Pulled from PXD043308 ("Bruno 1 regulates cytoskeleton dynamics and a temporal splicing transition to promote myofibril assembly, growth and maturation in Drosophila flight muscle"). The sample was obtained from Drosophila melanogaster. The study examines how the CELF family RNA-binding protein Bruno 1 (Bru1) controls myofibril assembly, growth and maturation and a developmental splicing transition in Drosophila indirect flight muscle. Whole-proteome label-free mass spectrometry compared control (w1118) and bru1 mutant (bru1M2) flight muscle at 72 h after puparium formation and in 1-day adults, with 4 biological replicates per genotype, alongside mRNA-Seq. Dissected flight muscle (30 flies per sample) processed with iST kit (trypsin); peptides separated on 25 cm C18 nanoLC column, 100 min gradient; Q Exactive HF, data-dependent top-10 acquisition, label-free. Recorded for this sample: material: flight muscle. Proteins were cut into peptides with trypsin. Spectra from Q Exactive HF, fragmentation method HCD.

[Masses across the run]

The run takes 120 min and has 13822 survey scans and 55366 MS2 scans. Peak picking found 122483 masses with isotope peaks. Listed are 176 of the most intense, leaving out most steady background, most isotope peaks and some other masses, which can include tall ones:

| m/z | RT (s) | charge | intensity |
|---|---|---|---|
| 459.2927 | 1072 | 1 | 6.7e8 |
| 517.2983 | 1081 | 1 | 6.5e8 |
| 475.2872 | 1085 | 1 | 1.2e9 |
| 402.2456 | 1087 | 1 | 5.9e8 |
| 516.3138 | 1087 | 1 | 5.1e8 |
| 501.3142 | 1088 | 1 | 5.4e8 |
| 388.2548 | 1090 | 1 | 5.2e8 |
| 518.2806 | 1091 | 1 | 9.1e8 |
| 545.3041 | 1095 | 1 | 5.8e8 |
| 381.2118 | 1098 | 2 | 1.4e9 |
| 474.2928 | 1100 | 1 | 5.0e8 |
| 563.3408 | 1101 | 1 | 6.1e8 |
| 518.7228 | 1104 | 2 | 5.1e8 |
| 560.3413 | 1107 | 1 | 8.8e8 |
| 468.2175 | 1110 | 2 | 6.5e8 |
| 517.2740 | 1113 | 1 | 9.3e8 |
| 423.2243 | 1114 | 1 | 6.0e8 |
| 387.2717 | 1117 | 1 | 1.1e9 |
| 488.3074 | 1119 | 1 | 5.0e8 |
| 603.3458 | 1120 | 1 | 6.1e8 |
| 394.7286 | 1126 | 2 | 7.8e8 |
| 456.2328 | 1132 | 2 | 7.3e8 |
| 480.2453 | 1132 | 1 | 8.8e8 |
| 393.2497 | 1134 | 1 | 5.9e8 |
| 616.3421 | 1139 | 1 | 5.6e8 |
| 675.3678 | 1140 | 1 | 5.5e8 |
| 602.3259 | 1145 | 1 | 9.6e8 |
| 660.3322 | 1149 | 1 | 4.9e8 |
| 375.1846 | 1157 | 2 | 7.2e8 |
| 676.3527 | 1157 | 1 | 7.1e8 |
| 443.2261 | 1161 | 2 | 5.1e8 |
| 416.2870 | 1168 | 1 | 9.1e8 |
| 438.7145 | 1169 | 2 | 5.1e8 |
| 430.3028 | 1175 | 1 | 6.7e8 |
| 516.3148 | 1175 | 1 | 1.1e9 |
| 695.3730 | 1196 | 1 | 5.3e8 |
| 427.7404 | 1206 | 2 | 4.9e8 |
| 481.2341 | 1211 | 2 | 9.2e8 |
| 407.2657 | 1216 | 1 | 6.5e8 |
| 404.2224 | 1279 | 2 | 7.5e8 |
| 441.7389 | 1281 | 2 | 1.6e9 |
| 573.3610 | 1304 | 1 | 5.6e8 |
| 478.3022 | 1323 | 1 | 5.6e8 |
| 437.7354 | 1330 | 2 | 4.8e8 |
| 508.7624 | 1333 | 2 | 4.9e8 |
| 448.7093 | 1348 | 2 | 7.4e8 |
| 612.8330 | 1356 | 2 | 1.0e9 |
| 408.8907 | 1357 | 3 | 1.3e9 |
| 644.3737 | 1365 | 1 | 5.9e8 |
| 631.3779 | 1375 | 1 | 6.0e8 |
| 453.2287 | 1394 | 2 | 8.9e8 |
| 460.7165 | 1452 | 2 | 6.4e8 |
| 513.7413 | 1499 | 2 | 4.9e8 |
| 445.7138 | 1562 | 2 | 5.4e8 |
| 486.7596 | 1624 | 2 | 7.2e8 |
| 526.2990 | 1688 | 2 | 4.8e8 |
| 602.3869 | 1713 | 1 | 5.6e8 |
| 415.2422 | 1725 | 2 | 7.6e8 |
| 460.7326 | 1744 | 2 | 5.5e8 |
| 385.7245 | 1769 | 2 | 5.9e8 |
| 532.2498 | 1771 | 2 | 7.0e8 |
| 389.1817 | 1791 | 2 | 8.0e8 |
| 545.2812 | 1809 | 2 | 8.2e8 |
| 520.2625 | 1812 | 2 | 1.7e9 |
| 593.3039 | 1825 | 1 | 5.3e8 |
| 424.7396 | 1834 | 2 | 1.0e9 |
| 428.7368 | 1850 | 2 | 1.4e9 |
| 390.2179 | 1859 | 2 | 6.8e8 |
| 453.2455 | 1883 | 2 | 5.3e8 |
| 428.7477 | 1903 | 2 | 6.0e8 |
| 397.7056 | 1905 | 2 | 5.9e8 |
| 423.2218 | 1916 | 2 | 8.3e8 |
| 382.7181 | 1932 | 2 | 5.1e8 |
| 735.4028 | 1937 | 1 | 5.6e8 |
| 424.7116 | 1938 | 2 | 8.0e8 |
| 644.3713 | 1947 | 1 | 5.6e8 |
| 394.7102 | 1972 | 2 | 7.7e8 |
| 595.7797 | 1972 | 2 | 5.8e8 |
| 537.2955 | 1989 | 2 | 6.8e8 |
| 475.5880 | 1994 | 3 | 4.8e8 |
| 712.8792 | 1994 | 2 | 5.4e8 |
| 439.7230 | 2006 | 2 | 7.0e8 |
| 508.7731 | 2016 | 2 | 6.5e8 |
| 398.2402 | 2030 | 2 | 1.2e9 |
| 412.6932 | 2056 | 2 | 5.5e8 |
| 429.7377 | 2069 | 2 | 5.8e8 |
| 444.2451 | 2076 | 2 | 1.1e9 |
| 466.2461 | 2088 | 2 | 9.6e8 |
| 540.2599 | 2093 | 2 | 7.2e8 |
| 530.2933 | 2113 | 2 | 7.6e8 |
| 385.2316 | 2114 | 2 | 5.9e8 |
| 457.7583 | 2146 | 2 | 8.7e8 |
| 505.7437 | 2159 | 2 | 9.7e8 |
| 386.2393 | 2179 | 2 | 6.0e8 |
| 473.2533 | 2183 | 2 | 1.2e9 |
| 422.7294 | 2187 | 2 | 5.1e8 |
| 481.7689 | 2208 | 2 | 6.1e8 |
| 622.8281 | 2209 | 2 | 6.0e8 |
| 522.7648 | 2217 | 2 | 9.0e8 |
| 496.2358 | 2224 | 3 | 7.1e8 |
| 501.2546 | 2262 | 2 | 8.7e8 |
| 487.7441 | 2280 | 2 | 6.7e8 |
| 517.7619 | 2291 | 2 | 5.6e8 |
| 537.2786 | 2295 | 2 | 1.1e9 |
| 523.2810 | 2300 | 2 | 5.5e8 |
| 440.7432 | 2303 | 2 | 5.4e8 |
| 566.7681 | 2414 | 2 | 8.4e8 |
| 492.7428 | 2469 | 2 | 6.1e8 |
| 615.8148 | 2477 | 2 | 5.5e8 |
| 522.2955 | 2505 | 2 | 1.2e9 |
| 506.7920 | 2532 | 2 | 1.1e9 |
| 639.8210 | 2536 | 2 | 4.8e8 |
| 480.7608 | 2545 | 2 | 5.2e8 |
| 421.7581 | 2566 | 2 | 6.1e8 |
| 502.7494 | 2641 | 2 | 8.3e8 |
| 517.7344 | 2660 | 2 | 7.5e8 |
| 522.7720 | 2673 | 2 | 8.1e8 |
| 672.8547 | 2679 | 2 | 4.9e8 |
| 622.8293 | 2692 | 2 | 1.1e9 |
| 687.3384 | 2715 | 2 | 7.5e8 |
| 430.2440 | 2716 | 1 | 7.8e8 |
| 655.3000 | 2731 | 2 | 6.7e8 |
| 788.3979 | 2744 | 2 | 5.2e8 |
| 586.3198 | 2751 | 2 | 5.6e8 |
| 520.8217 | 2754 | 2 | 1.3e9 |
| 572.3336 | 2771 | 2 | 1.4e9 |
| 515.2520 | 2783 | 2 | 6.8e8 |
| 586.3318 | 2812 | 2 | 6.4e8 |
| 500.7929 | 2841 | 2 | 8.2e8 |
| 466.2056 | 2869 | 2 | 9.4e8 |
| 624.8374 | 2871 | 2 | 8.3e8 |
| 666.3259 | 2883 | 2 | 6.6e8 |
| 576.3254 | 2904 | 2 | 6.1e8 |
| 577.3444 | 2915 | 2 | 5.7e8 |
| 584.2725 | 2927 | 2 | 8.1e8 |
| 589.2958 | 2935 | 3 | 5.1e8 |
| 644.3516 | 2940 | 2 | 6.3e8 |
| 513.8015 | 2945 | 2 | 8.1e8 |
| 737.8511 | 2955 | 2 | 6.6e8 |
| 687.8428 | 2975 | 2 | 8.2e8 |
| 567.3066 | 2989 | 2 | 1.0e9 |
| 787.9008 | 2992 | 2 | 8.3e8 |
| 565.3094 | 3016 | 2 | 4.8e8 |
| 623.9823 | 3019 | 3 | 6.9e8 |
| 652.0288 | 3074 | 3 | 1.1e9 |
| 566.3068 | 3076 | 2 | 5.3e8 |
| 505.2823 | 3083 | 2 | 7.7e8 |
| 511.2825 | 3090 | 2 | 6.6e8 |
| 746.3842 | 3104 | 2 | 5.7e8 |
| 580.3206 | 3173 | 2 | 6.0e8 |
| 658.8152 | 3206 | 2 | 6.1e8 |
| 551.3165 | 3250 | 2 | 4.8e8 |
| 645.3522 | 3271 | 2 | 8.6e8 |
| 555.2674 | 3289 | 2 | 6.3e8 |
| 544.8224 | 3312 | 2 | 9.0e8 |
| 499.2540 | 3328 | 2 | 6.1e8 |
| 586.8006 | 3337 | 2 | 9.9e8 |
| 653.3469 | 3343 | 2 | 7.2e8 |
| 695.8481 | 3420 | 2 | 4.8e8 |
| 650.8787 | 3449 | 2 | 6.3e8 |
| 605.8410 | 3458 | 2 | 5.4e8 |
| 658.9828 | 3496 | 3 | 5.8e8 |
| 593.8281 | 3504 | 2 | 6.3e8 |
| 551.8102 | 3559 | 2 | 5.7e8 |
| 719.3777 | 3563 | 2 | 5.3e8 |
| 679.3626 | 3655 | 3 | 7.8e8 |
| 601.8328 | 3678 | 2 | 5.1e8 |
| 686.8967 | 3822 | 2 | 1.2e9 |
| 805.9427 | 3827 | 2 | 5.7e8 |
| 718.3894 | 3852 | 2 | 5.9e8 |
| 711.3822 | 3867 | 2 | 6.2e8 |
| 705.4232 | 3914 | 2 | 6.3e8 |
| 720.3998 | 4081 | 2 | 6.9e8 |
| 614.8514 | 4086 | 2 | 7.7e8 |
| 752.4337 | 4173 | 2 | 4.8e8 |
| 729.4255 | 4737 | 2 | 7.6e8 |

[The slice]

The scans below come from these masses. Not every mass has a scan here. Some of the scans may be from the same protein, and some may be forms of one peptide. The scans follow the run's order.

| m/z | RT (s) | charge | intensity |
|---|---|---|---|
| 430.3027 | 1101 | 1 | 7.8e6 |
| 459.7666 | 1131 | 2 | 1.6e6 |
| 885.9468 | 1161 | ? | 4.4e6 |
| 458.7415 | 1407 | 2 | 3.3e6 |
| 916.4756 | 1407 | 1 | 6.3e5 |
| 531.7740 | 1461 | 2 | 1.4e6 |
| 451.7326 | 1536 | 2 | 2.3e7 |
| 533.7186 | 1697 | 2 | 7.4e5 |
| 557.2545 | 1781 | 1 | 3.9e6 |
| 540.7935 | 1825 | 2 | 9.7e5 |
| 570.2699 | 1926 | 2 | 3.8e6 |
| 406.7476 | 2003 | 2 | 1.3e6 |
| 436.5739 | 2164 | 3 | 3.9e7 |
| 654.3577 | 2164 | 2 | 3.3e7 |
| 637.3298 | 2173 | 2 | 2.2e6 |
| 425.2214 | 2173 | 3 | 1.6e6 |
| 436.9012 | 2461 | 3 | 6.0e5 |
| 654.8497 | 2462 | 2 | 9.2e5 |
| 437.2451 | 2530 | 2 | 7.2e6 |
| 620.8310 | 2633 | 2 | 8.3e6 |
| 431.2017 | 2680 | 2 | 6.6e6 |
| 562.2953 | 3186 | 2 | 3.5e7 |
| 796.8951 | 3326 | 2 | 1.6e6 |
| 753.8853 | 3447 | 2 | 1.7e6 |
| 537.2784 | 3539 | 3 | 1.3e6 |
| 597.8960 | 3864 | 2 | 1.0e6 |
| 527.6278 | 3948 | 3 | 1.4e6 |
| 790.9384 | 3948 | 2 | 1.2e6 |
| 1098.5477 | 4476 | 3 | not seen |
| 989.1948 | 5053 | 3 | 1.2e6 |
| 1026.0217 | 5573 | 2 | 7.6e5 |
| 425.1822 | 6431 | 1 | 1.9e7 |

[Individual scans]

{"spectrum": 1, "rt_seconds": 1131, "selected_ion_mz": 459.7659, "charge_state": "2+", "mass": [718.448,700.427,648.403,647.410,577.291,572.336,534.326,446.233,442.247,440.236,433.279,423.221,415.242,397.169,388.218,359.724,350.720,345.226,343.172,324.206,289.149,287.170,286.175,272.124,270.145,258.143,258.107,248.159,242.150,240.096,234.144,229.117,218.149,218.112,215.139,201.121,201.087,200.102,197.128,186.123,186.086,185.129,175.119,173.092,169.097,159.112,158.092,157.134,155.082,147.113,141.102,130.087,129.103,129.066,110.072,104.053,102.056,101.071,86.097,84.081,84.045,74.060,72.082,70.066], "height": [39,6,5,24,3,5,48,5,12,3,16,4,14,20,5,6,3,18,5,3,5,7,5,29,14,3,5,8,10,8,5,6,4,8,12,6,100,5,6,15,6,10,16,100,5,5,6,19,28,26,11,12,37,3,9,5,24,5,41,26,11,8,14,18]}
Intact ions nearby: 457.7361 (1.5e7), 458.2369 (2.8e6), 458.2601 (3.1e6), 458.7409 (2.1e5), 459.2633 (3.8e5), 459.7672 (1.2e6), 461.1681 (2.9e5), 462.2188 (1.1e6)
Candidate peptides:
* AEALTK[Carbamidomethyl]TK | high
Assignments: immonium T = 74.060, immonium E-H2O = 84.045, immonium K-NH3 = 84.081, immonium L/I = 86.097, immonium E = 102.056, y1-H2O = 129.103, y1-NH3 = 130.087, y1 = 147.113, int. AL-CO = 157.134, a2 = 173.092, int. AL = 185.129, int. LT-H2O = 197.128, b2 = 201.087, int. LT = 215.139, y2 = 248.159, b3 = 272.124, int. ALT = 286.175, int. TK[Carbamidomethyl] = 287.170, y5^2 = 324.206, y6-H2O^2 = 350.720, y6^2 = 359.724, int. TK[Carbamidomethyl]T = 388.218, y7-H2O^2 = 415.242, y3 = 433.279, y4 = 534.326, y5 = 647.410, y6 = 718.448

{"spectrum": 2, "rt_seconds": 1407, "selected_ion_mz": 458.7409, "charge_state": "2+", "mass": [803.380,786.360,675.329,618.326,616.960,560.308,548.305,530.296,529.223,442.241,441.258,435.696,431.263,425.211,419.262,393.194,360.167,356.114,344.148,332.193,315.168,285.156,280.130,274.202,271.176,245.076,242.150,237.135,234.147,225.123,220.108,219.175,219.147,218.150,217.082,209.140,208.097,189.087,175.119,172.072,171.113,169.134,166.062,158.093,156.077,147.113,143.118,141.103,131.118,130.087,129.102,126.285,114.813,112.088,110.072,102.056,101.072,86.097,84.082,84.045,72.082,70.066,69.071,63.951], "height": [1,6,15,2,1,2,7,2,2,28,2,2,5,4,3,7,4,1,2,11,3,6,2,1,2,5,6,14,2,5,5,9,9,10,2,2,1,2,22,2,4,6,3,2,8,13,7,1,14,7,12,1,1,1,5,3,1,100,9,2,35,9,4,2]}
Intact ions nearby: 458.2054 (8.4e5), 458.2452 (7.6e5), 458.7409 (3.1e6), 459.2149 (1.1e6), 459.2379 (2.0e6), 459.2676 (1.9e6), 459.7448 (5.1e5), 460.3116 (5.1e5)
Candidate peptides:
* IQDEVNAK | very high
Assignments: immonium V = 72.082, immonium E-H2O = 84.045, immonium K-NH3 = 84.082, immonium L/I = 86.097, immonium Q = 101.072, immonium E = 102.056, y1-H2O = 129.102, y1-NH3 = 130.087, y1 = 147.113, int. DE-CO = 217.082, y2 = 218.150, b2-NH3 = 225.123, b2 = 242.150, int. DE = 245.076, int. VNA = 285.156, y3-NH3 = 315.168, y3 = 332.193, int. DEV = 344.148, y7-H2O^2 = 393.194, y4 = 431.263, y5 = 560.308, y6 = 675.329, y7-NH3 = 786.360, y7 = 803.380

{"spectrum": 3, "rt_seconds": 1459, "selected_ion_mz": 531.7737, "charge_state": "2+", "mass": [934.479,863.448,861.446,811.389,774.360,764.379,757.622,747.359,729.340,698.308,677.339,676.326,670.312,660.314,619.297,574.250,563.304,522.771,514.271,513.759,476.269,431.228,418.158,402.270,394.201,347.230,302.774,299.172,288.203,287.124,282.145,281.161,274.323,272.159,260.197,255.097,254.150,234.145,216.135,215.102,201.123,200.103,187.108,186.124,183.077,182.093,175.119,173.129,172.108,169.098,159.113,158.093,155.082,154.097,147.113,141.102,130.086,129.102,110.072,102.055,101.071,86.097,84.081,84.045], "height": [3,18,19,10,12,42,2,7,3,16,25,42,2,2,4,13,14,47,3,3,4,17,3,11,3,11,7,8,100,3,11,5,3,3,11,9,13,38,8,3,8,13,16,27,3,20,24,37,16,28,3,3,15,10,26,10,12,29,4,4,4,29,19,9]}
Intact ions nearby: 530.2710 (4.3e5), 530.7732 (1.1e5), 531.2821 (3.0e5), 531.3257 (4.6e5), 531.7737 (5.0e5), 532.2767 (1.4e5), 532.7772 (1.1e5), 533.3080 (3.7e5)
Candidate peptides:
* QAVSNSEISK | very high
Assignments: immonium E-H2O = 84.045, immonium K-NH3 = 84.081, immonium L/I = 86.097, a1 = 101.071, immonium E = 102.055, y1-H2O = 129.102, y1-NH3 = 130.086, y1 = 147.113, int. VS-CO = 159.113, int. VS-H2O = 169.098, a2 = 172.108, int. IS-CO = 173.129, b2-H2O = 182.093, b2-NH3 = 183.077, int. VS = 187.108, b2 = 200.103, int. IS = 201.123, y2-H2O = 216.135, y2 = 234.145, b3-H2O = 281.161, b3-NH3 = 282.145, b3 = 299.172, y3 = 347.230, int. SNSE = 418.158, y4 = 476.269, p-H2O^2 = 522.771, y5 = 563.304, y6-NH3 = 660.314, b7-H2O = 698.308, y7-NH3 = 747.359, y7 = 764.379, b8-H2O = 811.389, y8 = 863.448, y9 = 934.479

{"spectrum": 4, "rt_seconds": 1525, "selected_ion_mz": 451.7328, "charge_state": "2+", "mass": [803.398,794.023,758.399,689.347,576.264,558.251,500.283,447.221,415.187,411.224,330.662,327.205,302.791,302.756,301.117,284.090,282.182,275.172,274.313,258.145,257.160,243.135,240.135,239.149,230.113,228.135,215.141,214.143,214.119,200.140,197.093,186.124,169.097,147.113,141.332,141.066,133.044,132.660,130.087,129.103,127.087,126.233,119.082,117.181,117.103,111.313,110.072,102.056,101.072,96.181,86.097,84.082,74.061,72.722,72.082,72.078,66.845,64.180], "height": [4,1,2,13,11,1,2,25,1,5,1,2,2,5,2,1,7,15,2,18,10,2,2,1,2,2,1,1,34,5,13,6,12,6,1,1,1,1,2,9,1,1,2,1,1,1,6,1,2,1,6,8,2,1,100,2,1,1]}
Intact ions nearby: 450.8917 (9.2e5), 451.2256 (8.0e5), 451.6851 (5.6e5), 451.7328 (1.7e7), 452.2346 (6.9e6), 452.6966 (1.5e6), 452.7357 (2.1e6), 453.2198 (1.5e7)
Candidate peptides:
* VNLEGDQK | very high
Assignments: immonium V = 72.082, immonium K-NH3 = 84.082, immonium L/I = 86.097, immonium Q = 101.072, immonium E = 102.056, y1-H2O = 129.103, y1-NH3 = 130.087, y1 = 147.113, a2 = 186.124, b2-NH3 = 197.093, int. NL-CO = 200.140, b2 = 214.119, int. LE-CO = 215.141, int. NL = 228.135, int. LE = 243.135, y2-H2O = 257.160, y2-NH3 = 258.145, y2 = 275.172, int. GDQ = 301.117, b3 = 327.205, y4 = 447.221, y5-H2O = 558.251, y5 = 576.264, y6 = 689.347, y7 = 803.398

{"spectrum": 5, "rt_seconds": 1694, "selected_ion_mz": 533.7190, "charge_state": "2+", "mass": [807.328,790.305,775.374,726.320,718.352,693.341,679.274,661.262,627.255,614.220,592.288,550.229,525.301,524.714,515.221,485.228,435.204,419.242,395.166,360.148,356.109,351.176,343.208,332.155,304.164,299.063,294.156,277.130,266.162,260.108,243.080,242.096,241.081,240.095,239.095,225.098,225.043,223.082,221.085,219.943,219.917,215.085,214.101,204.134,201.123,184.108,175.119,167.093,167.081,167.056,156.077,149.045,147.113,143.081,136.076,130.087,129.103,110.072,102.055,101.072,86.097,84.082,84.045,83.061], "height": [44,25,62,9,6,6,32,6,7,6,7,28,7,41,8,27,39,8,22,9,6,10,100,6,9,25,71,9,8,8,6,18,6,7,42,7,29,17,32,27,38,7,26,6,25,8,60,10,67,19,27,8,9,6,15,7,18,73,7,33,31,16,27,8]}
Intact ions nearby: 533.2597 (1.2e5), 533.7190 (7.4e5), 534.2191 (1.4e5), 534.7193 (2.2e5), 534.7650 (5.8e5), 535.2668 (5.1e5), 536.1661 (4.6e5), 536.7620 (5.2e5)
Candidate peptides:
* QMQEDMER | very high
Assignments: immonium E-H2O = 84.045, a1 = 101.072, immonium E = 102.055, y1 = 175.119, b2-H2O = 242.096, b2-NH3 = 243.080, b2 = 260.108, y2 = 304.164, y6-H2O^2 = 395.166, y3 = 435.204, p-H2O^2 = 524.714, y4 = 550.229, b5-H2O = 614.220, y5-H2O = 661.262, y5 = 679.274, y6-NH3 = 790.305, y6 = 807.328

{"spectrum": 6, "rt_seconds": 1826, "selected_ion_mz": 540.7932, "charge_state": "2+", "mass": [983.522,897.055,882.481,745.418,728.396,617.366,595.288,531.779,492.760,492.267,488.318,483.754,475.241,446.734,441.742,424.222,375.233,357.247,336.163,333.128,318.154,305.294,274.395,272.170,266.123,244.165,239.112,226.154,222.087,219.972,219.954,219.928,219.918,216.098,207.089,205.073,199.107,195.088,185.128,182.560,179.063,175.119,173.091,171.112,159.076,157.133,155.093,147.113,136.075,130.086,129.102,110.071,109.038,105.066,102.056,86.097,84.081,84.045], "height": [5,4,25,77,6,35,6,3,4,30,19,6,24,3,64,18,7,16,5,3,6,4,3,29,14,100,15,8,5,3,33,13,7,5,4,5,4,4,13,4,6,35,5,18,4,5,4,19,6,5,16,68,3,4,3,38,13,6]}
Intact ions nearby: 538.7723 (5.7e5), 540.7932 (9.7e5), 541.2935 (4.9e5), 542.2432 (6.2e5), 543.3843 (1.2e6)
Candidate peptides:
* PTHQELSLR | very high
Assignments: immonium E-H2O = 84.045, immonium L/I = 86.097, immonium E = 102.056, immonium H = 110.071, a2 = 171.112, y1 = 175.119, b2 = 199.107, int. TH = 239.112, int. HQ = 266.123, b3-H2O = 318.154, b3 = 336.163, y3 = 375.233, y7^2 = 441.742, y8-NH3^2 = 483.754, y4 = 488.318, y8^2 = 492.267, p-H2O^2 = 531.779, y5 = 617.366, y6-NH3 = 728.396, y6 = 745.418, y7 = 882.481, y8 = 983.522

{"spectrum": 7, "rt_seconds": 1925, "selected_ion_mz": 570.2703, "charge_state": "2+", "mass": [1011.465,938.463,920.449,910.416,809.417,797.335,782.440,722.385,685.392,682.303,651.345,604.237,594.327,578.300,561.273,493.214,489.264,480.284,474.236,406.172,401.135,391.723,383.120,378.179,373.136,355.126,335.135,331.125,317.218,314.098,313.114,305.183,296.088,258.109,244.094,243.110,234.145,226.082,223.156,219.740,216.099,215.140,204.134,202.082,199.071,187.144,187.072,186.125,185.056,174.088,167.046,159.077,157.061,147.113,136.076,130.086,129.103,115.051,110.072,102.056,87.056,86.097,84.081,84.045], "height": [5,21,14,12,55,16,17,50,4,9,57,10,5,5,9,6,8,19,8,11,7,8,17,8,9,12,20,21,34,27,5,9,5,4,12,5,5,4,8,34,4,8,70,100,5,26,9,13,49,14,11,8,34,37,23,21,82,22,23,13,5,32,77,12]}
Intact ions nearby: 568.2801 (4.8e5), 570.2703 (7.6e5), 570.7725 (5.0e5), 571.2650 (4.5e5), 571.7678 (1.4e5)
Candidate peptides:
* SNESAGNYIGK | very high
Assignments: immonium E-H2O = 84.045, immonium K-NH3 = 84.081, immonium L/I = 86.097, immonium N = 87.056, immonium E = 102.056, y1-H2O = 129.103, y1-NH3 = 130.086, immonium Y = 136.076, y1 = 147.113, int. SA = 159.077, a2 = 174.088, b2-NH3 = 185.056, y2-H2O = 186.125, b2 = 202.082, y2 = 204.134, int. SAG = 216.099, int. NE-H2O = 226.082, int. AGN = 243.110, int. NE = 244.094, b3-H2O = 313.114, b3-NH3 = 314.098, y3 = 317.218, b3 = 331.125, int. GNY = 335.135, b4-NH3 = 401.135, int. AGNY = 406.172, y4 = 480.284, y5 = 594.327, y6 = 651.345, y7 = 722.385, y8 = 809.417, y9-H2O = 920.449, y9 = 938.463

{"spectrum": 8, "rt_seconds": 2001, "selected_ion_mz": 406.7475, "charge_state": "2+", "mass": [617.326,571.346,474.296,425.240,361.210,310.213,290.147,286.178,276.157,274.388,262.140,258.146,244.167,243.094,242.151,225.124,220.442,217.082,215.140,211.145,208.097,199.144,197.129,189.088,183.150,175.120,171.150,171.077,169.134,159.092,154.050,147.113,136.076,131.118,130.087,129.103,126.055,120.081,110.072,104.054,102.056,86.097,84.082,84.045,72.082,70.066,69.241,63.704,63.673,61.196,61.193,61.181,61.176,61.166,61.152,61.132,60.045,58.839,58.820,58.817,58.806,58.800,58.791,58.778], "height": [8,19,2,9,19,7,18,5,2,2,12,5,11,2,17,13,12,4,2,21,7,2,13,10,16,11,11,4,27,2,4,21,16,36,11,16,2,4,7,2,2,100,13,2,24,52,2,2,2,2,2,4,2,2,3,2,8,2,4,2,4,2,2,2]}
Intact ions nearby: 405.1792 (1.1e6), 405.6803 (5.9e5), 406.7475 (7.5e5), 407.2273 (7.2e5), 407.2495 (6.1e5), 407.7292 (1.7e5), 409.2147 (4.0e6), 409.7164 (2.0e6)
Candidate peptides:
* LQPIVDK | very high
Assignments: immonium P = 70.066, immonium V = 72.082, immonium Q-NH3 = 84.045, immonium K-NH3 = 84.082, immonium L/I = 86.097, y1-H2O = 129.103, y1-NH3 = 130.087, y1 = 147.113, int. PI-CO = 183.150, int. PI = 211.145, b2-NH3 = 225.124, b2 = 242.151, y2 = 262.140, y5^2 = 286.178, int. PIV = 310.213, y3 = 361.210, int. PIVD = 425.240, y4 = 474.296, y5 = 571.346

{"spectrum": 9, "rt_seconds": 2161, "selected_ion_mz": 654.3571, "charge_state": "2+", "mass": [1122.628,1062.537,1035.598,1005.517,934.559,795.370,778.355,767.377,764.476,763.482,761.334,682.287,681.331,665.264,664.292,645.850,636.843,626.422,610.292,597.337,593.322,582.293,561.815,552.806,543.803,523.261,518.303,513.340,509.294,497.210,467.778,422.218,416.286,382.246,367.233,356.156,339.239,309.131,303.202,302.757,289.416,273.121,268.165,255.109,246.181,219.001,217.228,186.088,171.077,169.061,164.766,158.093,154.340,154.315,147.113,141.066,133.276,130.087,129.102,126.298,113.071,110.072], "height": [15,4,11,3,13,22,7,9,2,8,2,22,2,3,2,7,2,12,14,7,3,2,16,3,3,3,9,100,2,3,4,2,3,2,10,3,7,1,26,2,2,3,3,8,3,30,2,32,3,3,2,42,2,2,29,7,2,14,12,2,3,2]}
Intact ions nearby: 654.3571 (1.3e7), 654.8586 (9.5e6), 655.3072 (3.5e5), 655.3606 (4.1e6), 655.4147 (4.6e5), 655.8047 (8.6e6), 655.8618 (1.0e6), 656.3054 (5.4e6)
Candidate peptides:
* NASTGNHIPIGVK | very high
Assignments: immonium H = 110.072, y1-H2O = 129.102, y1-NH3 = 130.087, y1 = 147.113, a2 = 158.093, b2-NH3 = 169.061, b2 = 186.088, y2 = 246.181, b3-H2O = 255.109, int. PIG = 268.165, b3 = 273.121, y3 = 303.202, int. GNH = 309.131, b4-H2O = 356.156, int. PIGV = 367.233, y7^2 = 382.246, y4 = 416.286, int. GNHI = 422.218, y9^2 = 467.778, y10-H2O^2 = 509.294, y5 = 513.340, y10^2 = 518.303, b11-NH3^2 = 523.261, y11-H2O^2 = 552.806, y11^2 = 561.815, y12^2 = 597.337, y6 = 626.422, p-NH3^2 = 645.850, b7-NH3 = 665.264, b7 = 682.287, y7 = 763.482, a8 = 767.377, b8-NH3 = 778.355, b8 = 795.370, y9 = 934.559, b10 = 1005.517, y10 = 1035.598, b11 = 1062.537, y11 = 1122.628

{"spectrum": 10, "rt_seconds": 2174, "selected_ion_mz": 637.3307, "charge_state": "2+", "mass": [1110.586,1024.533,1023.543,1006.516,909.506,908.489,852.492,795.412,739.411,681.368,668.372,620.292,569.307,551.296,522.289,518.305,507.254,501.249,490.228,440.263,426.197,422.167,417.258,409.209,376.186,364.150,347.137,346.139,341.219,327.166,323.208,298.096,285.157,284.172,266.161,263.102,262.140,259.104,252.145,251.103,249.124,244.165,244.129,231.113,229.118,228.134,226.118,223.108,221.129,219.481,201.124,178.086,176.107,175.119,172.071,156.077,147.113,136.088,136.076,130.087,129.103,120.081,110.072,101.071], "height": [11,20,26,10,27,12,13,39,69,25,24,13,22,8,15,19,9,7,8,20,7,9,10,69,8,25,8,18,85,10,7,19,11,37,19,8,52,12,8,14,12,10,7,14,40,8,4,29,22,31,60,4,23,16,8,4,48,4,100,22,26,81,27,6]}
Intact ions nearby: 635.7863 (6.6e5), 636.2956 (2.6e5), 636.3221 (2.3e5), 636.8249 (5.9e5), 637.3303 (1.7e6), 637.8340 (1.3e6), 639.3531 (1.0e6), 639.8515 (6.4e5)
Candidate peptides:
* YSNGLAVEGVHK | very high
Assignments: immonium H = 110.072, y1-H2O = 129.103, y1-NH3 = 130.087, immonium Y = 136.076, y1 = 147.113, a2 = 223.108, b2 = 251.103, int. SNG = 259.104, y2-H2O = 266.161, y2 = 284.172, int. NGL = 285.157, int. GLAV = 341.219, b3-H2O = 347.137, b4 = 422.167, y4 = 440.263, y5-H2O = 551.296, y5 = 569.307, y6 = 668.372, y7 = 739.411, y8 = 852.492, y9 = 909.506, y11 = 1110.586

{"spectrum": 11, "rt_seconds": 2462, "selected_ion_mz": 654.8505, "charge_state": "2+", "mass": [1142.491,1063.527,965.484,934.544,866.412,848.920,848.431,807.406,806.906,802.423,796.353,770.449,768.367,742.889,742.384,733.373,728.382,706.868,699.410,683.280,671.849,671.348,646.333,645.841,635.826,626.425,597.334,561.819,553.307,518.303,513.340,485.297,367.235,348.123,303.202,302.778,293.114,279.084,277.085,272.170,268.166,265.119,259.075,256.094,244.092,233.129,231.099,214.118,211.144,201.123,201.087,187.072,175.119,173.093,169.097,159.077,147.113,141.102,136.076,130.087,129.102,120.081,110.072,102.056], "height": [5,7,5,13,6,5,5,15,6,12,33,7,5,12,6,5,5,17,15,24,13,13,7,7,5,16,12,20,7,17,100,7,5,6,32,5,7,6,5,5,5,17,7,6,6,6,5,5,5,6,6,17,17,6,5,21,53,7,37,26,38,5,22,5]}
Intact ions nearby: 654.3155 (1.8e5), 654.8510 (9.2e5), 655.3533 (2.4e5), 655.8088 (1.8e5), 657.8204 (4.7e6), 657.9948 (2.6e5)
Against scan 9, this peptide measures about 0.99 Da heavier. Shared peaks include that scan's y1, y3, y5, y6, y9, y10^2, y11^2 and y12^2. Shifted by that mass: scan 9's b2 to 187.072, b7 to 683.280, b8 to 796.353, b11 to 1063.527.
Candidate peptides:
* N[Deamidated]ASTGNHIPIGVK | very high
Assignments: immonium H = 110.072, y1-H2O = 129.102, y1-NH3 = 130.087, y1 = 147.113, a2 = 159.077, b2 = 187.072, int. IP = 211.144, b3-H2O = 256.094, int. PIG = 268.166, y3 = 303.202, int. PIGV = 367.235, y5 = 513.340, y10^2 = 518.303, y11-NH3^2 = 553.307, y11^2 = 561.819, y12^2 = 597.334, y6 = 626.425, p-H2O^2 = 645.841, p-NH3^2 = 646.333, b7 = 683.280, a8 = 768.367, b8 = 796.353, y9 = 934.544, b11 = 1063.527

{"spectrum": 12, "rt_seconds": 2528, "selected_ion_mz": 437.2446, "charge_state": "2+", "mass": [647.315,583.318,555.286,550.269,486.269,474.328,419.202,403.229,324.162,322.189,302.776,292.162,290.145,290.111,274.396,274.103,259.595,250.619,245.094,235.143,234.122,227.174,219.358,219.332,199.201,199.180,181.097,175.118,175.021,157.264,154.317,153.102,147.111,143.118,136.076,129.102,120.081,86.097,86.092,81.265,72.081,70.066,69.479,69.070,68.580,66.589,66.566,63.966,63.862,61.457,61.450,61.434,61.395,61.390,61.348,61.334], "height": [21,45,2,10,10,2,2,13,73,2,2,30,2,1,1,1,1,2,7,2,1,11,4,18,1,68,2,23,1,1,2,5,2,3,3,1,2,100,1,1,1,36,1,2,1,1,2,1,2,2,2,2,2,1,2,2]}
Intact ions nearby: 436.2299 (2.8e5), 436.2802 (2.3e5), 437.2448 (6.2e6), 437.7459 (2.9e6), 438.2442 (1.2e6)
Candidate peptides:
* IIPM[Oxidation]LDR | high
Assignments: immonium P = 70.066, immonium L/I = 86.097, y1 = 175.118, a2 = 199.180, b2 = 227.174, int. PM[Oxidation] = 245.094, y2 = 290.145, y5-CH4SO^2 = 292.162, y5^2 = 324.162, y3 = 403.229, y4-CH4SO = 486.269, y4 = 550.269, y5-CH4SO = 583.318, y5 = 647.315

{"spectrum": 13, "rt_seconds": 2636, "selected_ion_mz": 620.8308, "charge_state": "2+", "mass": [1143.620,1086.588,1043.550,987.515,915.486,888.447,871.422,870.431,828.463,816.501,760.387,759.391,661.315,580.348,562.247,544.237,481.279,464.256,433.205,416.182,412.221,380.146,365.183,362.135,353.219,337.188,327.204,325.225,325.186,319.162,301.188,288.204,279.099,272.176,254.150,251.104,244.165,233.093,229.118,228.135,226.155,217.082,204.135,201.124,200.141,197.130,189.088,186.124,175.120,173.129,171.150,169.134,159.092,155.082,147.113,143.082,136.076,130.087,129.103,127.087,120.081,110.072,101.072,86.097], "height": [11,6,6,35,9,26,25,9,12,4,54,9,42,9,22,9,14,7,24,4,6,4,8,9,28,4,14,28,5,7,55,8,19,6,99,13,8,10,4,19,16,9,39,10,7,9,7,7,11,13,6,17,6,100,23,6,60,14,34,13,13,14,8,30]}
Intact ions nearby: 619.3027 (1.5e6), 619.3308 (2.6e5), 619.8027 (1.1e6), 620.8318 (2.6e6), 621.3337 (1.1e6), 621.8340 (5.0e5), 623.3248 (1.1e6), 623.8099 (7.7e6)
Candidate peptides: unassigned

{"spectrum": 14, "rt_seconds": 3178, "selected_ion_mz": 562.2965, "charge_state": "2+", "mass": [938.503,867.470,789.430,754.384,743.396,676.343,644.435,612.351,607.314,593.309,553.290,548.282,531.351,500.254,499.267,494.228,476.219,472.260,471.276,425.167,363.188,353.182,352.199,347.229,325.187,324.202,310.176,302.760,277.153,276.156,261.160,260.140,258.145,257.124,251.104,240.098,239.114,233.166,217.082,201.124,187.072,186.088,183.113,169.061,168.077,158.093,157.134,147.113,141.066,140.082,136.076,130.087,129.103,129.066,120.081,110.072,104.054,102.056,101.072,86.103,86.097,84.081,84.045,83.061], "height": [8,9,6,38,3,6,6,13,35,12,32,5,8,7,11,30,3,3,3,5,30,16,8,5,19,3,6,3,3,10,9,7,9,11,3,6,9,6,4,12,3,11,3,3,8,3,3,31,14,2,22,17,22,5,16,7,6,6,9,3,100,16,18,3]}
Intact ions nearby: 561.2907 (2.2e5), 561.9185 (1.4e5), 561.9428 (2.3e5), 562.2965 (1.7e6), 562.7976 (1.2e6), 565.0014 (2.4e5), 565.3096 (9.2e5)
Candidate peptides:
* QGALFLMSEK | very high
Assignments: immonium E-H2O = 84.045, immonium K-NH3 = 84.081, immonium L/I = 86.097, a1 = 101.072, immonium E = 102.056, immonium M = 104.054, immonium F = 120.081, int. GA = 129.066, y1-H2O = 129.103, y1-NH3 = 130.087, y1 = 147.113, a2 = 158.093, b2-H2O = 168.077, b2-NH3 = 169.061, b2 = 186.088, int. SE = 217.082, int. LF-CO = 233.166, b3-H2O = 239.114, b3-NH3 = 240.098, b3 = 257.124, y2-H2O = 258.145, int. LF = 261.160, y2 = 276.156, b4-H2O = 352.199, b4-NH3 = 353.182, y3 = 363.188, y4-H2O = 476.219, y4 = 494.228, b5-H2O = 499.267, b5-NH3 = 500.254, p-H2O^2 = 553.290, y5 = 607.314, b6-H2O = 612.351, b7-H2O = 743.396, y6 = 754.384, y7 = 867.470, y8 = 938.503

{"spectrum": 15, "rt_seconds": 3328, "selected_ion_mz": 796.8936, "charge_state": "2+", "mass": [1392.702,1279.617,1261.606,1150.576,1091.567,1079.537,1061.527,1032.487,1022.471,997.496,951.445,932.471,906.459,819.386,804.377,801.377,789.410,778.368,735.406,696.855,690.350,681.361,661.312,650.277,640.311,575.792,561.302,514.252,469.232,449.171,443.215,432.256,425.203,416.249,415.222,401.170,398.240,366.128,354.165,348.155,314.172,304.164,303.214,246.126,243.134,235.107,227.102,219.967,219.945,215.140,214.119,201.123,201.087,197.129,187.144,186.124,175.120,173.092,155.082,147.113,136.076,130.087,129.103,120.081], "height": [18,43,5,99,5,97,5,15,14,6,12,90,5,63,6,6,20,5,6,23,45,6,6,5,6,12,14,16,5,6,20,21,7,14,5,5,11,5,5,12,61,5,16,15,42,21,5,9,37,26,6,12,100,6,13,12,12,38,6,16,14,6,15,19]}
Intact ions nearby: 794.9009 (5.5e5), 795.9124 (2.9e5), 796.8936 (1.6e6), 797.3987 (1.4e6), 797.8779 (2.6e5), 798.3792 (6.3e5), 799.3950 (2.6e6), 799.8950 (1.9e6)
Candidate peptides:
* AELEAFLEEEERK | very high
Assignments: immonium F = 120.081, y1-H2O = 129.103, y1-NH3 = 130.087, y1 = 147.113, a2 = 173.092, b2 = 201.087, int. EL-CO = 215.140, int. EL = 243.134, y2 = 303.214, b3 = 314.172, int. EAF = 348.155, a4 = 415.222, b4-H2O = 425.203, y3 = 432.256, b4 = 443.215, b5 = 514.252, y4 = 561.302, y9^2 = 575.792, y10^2 = 640.311, y5 = 690.350, y11^2 = 696.855, y6-H2O = 801.377, y6 = 819.386, y7 = 932.471, b9 = 1032.487, y8-H2O = 1061.527, y8 = 1079.537, y9 = 1150.576, y10-H2O = 1261.606, y10 = 1279.617, y11 = 1392.702

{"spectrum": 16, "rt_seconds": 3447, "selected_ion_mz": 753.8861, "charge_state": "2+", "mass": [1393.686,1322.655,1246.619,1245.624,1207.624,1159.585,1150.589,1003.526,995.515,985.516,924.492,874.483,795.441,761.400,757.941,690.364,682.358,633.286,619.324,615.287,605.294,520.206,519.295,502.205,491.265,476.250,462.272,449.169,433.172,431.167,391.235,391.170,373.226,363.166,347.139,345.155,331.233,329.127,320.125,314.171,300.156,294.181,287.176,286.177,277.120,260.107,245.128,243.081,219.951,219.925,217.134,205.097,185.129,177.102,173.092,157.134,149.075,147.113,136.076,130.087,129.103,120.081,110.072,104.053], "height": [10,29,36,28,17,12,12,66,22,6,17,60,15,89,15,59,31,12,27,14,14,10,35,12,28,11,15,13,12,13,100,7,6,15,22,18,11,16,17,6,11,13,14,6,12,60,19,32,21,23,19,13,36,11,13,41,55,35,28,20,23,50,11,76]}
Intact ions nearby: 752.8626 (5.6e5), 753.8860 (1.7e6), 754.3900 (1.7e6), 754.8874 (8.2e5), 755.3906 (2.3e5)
Candidate peptides:
* IADGFELAAQC[Carbamidomethyl]AIK | very high
Assignments: immonium F = 120.081, y1-H2O = 129.103, y1-NH3 = 130.087, y1 = 147.113, a2 = 157.134, b2 = 185.129, b3 = 300.156, int. ELA = 314.171, int. DGF = 320.125, y3 = 331.233, int. DGFE = 449.169, y4 = 491.265, a6 = 605.294, y5 = 619.324, b6 = 633.286, y6 = 690.364, y7 = 761.400, y8 = 874.483, y9-H2O = 985.516, y9 = 1003.526, y10 = 1150.589, y11 = 1207.624, y12 = 1322.655, y13 = 1393.686

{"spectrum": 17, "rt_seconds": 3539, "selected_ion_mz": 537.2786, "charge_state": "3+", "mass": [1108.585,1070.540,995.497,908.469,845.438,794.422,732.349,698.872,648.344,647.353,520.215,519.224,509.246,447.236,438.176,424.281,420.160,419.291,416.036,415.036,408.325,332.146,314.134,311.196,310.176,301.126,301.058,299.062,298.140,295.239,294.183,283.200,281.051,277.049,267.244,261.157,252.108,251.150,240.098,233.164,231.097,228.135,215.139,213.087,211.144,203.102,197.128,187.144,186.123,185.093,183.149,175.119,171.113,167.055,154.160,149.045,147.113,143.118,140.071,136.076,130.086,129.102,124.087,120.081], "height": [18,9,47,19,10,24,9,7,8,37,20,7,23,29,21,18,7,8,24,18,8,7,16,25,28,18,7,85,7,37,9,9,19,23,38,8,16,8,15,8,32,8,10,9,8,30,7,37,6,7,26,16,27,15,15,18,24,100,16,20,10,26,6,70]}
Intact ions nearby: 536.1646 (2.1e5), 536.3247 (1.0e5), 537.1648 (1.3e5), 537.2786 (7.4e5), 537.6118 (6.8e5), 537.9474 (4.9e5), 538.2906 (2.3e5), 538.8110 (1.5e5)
Candidate peptides:
* GLTETLSNFSIHYK | very high
Assignments: immonium F = 120.081, y1-H2O = 129.102, y1-NH3 = 130.086, immonium Y = 136.076, a2 = 143.118, y1 = 147.113, b2 = 171.113, y2 = 310.176, int. TET-H2O = 314.134, int. TET = 332.146, y3 = 447.236, y5 = 647.353, y6 = 794.422, y7 = 908.469, y8 = 995.497, y9 = 1108.585

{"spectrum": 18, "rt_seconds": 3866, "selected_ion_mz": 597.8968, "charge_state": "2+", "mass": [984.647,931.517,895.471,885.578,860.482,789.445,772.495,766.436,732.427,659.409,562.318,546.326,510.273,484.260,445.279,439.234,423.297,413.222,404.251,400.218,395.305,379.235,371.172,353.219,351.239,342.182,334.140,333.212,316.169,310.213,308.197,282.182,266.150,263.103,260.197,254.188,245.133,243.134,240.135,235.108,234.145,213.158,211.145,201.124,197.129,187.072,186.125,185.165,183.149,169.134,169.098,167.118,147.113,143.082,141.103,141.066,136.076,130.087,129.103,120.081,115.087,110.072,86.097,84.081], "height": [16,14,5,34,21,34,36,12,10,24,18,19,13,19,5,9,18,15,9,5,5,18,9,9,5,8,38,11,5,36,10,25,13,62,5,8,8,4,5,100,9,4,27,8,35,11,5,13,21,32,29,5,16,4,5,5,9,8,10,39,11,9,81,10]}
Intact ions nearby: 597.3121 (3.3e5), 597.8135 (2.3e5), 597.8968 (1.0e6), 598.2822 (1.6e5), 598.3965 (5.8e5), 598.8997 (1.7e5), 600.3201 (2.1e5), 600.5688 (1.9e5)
Candidate peptides:
* LPVILITANLK | very high
Assignments: immonium K-NH3 = 84.081, immonium L/I = 86.097, y1-H2O = 129.103, y1-NH3 = 130.087, y1 = 147.113, a2 = 183.149, b2 = 211.145, y2 = 260.197, b3 = 310.213, a4 = 395.305, int. ITAN = 400.218, b4 = 423.297, y4 = 445.279, y5 = 546.326, y6 = 659.409, y7 = 772.495, y8 = 885.578, y9 = 984.647
Likely co-fragmented peptide: DFAAGGISAAVSK, 2+, precursor 597.31. Ions: y2 = 234.145, b2 = 263.103, y3 = 333.212, b3 = 334.140, y4 = 404.251, y6 = 562.318, y8 = 732.427, y9 = 789.445, y10 = 860.482, y11 = 931.517

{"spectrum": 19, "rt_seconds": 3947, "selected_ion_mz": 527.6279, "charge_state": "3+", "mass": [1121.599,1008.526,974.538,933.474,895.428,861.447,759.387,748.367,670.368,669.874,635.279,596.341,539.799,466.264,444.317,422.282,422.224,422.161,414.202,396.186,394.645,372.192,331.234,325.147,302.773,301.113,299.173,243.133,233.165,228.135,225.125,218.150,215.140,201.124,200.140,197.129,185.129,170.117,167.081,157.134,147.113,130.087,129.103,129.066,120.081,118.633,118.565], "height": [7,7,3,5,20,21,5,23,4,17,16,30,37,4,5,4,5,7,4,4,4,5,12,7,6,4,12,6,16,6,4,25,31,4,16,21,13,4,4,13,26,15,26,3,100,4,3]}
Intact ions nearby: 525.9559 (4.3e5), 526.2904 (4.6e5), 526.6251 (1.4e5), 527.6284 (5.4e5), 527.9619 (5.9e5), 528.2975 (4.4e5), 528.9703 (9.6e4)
Candidate peptides:
* ELFLFRESDILAK | very high
Assignments: immonium F = 120.081, y1-H2O = 129.103, y1-NH3 = 130.087, y1 = 147.113, int. LA-CO = 157.134, int. LA = 185.129, y2-H2O = 200.140, y2-NH3 = 201.124, a2 = 215.140, y2 = 218.150, b2-H2O = 225.125, b2 = 243.133, y3 = 331.234, b3-H2O = 372.192, y4 = 444.317, y8^2 = 466.264, y9^2 = 539.799, y10^2 = 596.341, y11^2 = 669.874

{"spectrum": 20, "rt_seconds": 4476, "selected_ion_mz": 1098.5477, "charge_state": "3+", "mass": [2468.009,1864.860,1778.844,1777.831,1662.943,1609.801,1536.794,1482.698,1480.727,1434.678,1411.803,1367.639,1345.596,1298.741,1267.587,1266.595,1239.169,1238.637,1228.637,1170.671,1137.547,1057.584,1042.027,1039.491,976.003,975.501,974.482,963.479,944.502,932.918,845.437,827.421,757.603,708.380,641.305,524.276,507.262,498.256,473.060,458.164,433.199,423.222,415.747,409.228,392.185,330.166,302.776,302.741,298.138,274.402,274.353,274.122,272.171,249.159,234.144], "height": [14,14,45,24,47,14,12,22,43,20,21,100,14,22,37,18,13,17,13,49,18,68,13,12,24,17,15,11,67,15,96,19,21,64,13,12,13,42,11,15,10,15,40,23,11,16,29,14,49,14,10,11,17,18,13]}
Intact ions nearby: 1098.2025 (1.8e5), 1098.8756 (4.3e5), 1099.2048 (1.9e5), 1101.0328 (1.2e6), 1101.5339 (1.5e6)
Candidate peptides:
* YIDSNEDHQLEC[Carbamidomethyl]LYTLQLLVHGLEHPR with an M+1 precursor | high
Assignments: a2 = 249.159, y2 = 272.171, b3 = 392.185, y3 = 409.228, y7^2 = 423.222, y6 = 708.380, y7-H2O = 827.421, y7 = 845.437, y8 = 944.502, y9 = 1057.584, y10 = 1170.671, y20^2 = 1228.637, y11 = 1298.741, y12 = 1411.803

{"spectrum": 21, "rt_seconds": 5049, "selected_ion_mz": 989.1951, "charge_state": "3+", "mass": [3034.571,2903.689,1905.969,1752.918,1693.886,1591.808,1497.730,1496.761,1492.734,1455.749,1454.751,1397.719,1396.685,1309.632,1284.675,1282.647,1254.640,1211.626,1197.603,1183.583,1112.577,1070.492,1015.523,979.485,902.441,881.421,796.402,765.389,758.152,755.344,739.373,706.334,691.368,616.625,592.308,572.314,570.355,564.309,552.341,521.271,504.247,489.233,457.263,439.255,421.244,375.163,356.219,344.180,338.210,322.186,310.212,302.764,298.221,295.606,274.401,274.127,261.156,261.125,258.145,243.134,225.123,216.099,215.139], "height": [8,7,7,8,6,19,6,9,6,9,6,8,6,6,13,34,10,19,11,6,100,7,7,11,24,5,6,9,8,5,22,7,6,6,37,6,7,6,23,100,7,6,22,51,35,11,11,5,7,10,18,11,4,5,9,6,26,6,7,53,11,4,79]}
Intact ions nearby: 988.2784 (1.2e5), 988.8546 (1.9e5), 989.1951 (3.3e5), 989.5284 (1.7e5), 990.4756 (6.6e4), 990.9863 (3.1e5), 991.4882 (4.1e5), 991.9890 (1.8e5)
Candidate peptides:
* ELITILEQSMLTHTAAVPIYFAPYNK with an M+2 precursor | very high
Assignments: a2 = 215.139, int. QS = 216.099, b2-H2O = 225.123, b2 = 243.134, int. PY = 261.125, y2 = 261.156, int. VPI = 310.212, b3-H2O = 338.210, b3 = 356.219, int. PYN = 375.163, b4-H2O = 439.255, b4 = 457.263, y4-NH3 = 504.247, y4 = 521.271, b5-H2O = 552.341, b5 = 570.355, y5 = 592.308, y6 = 739.373, y14^2 = 796.402, y7 = 902.441, y8 = 1015.523, y9 = 1112.577, y21^2 = 1197.603, y10 = 1211.626, b11-NH3 = 1254.640, y13 = 1454.751, y13 M+1 = 1455.749, y14 = 1591.808, b16 = 1752.918

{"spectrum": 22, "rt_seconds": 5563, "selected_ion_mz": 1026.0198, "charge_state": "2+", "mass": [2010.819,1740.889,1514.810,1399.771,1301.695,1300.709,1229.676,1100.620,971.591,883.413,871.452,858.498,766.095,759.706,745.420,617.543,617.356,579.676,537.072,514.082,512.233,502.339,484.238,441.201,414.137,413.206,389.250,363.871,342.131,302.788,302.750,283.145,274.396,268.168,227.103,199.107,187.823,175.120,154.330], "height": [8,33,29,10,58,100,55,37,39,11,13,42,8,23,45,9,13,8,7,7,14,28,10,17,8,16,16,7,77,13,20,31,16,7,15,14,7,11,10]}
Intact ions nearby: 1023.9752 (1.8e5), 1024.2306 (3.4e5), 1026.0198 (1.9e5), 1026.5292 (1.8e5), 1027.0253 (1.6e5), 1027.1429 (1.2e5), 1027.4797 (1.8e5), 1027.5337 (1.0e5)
Candidate peptides:
* FYPEDVAEELIQDITLR | very high
Assignments: y1 = 175.120, int. PE-CO = 199.107, int. PE = 227.103, a2 = 283.145, int. PED = 342.131, y3 = 389.250, int. PEDV = 441.201, y4 = 502.339, int. PEDVA = 512.233, y5 = 617.356, y6 = 745.420, y7 = 858.498, y8 = 971.591, y9 = 1100.620, y10 = 1229.676, y11 = 1300.709, y12 = 1399.771, y13 = 1514.810, y15 = 1740.889

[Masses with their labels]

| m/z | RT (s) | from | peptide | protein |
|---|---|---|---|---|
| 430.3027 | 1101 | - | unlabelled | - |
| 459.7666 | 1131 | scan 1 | AEALTK[Carbamidomethyl]TK | 10 kDa heat shock protein, mitochondrial (Q9VU35) |
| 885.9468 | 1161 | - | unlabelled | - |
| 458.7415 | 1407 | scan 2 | IQDEVNAK | Moe |
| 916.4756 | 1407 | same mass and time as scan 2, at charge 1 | IQDEVNAK | Moe |
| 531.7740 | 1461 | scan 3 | QAVSNSEISK | eIF4G1 |
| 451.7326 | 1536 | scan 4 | VNLEGDQK | 10 kDa heat shock protein, mitochondrial (Q9VU35) |
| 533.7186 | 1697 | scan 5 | QMQEDMER | Moe |
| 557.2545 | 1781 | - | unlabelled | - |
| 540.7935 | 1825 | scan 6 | PTHQELSLR | eIF4G1 |
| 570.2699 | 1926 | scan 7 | SNESAGNYIGK | eIF4G1 |
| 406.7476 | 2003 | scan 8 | LQPIVDK | eIF4G1 |
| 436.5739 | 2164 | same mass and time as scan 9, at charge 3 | NASTGNHIPIGVK | 10 kDa heat shock protein, mitochondrial (Q9VU35) |
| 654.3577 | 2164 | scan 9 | NASTGNHIPIGVK | 10 kDa heat shock protein, mitochondrial (Q9VU35) |
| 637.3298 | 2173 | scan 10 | YSNGLAVEGVHK | Nicalin (Q8MZ34) |
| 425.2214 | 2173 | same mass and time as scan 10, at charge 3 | YSNGLAVEGVHK | Nicalin (Q8MZ34) |
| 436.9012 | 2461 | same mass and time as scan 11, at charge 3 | N[Deamidated]ASTGNHIPIGVK | 10 kDa heat shock protein, mitochondrial (Q9VU35) |
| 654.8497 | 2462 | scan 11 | N[Deamidated]ASTGNHIPIGVK | 10 kDa heat shock protein, mitochondrial (Q9VU35) |
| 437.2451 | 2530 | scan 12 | IIPM[Oxidation]LDR | 10 kDa heat shock protein, mitochondrial (Q9VU35) |
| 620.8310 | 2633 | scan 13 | unlabelled | - |
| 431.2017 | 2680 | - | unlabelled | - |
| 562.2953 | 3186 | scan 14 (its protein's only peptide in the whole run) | QGALFLMSEK | CG3792 (rests on one peptide) |
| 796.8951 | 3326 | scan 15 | AELEAFLEEEERK | eIF4G1 |
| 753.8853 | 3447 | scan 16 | IADGFELAAQC[Carbamidomethyl]AIK | CCT5 |
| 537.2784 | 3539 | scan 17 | GLTETLSNFSIHYK | eIF4G1 |
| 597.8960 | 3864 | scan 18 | LPVILITANLK | Nicalin (Q8MZ34) |
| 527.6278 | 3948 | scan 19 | ELFLFRESDILAK | 10 kDa heat shock protein, mitochondrial (Q9VU35) |
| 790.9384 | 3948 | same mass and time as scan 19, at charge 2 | ELFLFRESDILAK | 10 kDa heat shock protein, mitochondrial (Q9VU35) |
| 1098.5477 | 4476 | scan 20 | YIDSNEDHQLEC[Carbamidomethyl]LYTLQLLVHGLEHPR with an M+1 precursor | eIF4G1 |
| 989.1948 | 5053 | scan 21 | ELITILEQSMLTHTAAVPIYFAPYNK with an M+2 precursor | Nicalin (Q8MZ34) |
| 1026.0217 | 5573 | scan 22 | FYPEDVAEELIQDITLR | Moe |
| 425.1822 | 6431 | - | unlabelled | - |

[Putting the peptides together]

- Scans 1, 4, 9, 11, 12 and 19: 5 peptides of 10 kDa heat shock protein, mitochondrial (Dmel\CG11267, Q9VU35). These scans cover residues 8-14, 20-27, 54-66 and 81-101 of its 103 residues.
- Scans 2, 5 and 22: 3 peptides of Moesin/ezrin/radixin homolog 1 (Moe, P46150). These scans cover residues 85-101, 347-354 and 425-432 of its 578 residues.
- Scans 3, 6, 7, 8, 15, 17 and 20: 7 peptides of Eukaryotic translation initiation factor 4G1, isoform B (eIF4G1, A8DZ29). These scans cover residues 650-659, 754-762, 930-940, 1112-1118, 1129-1141, 1804-1817 and 1839-1865 of its 1919 residues.
- Scans 10, 18 and 21: 3 peptides of Nicalin (CG4972, Q8MZ34). These scans cover residues 116-141, 220-230 and 348-359 of its 561 residues.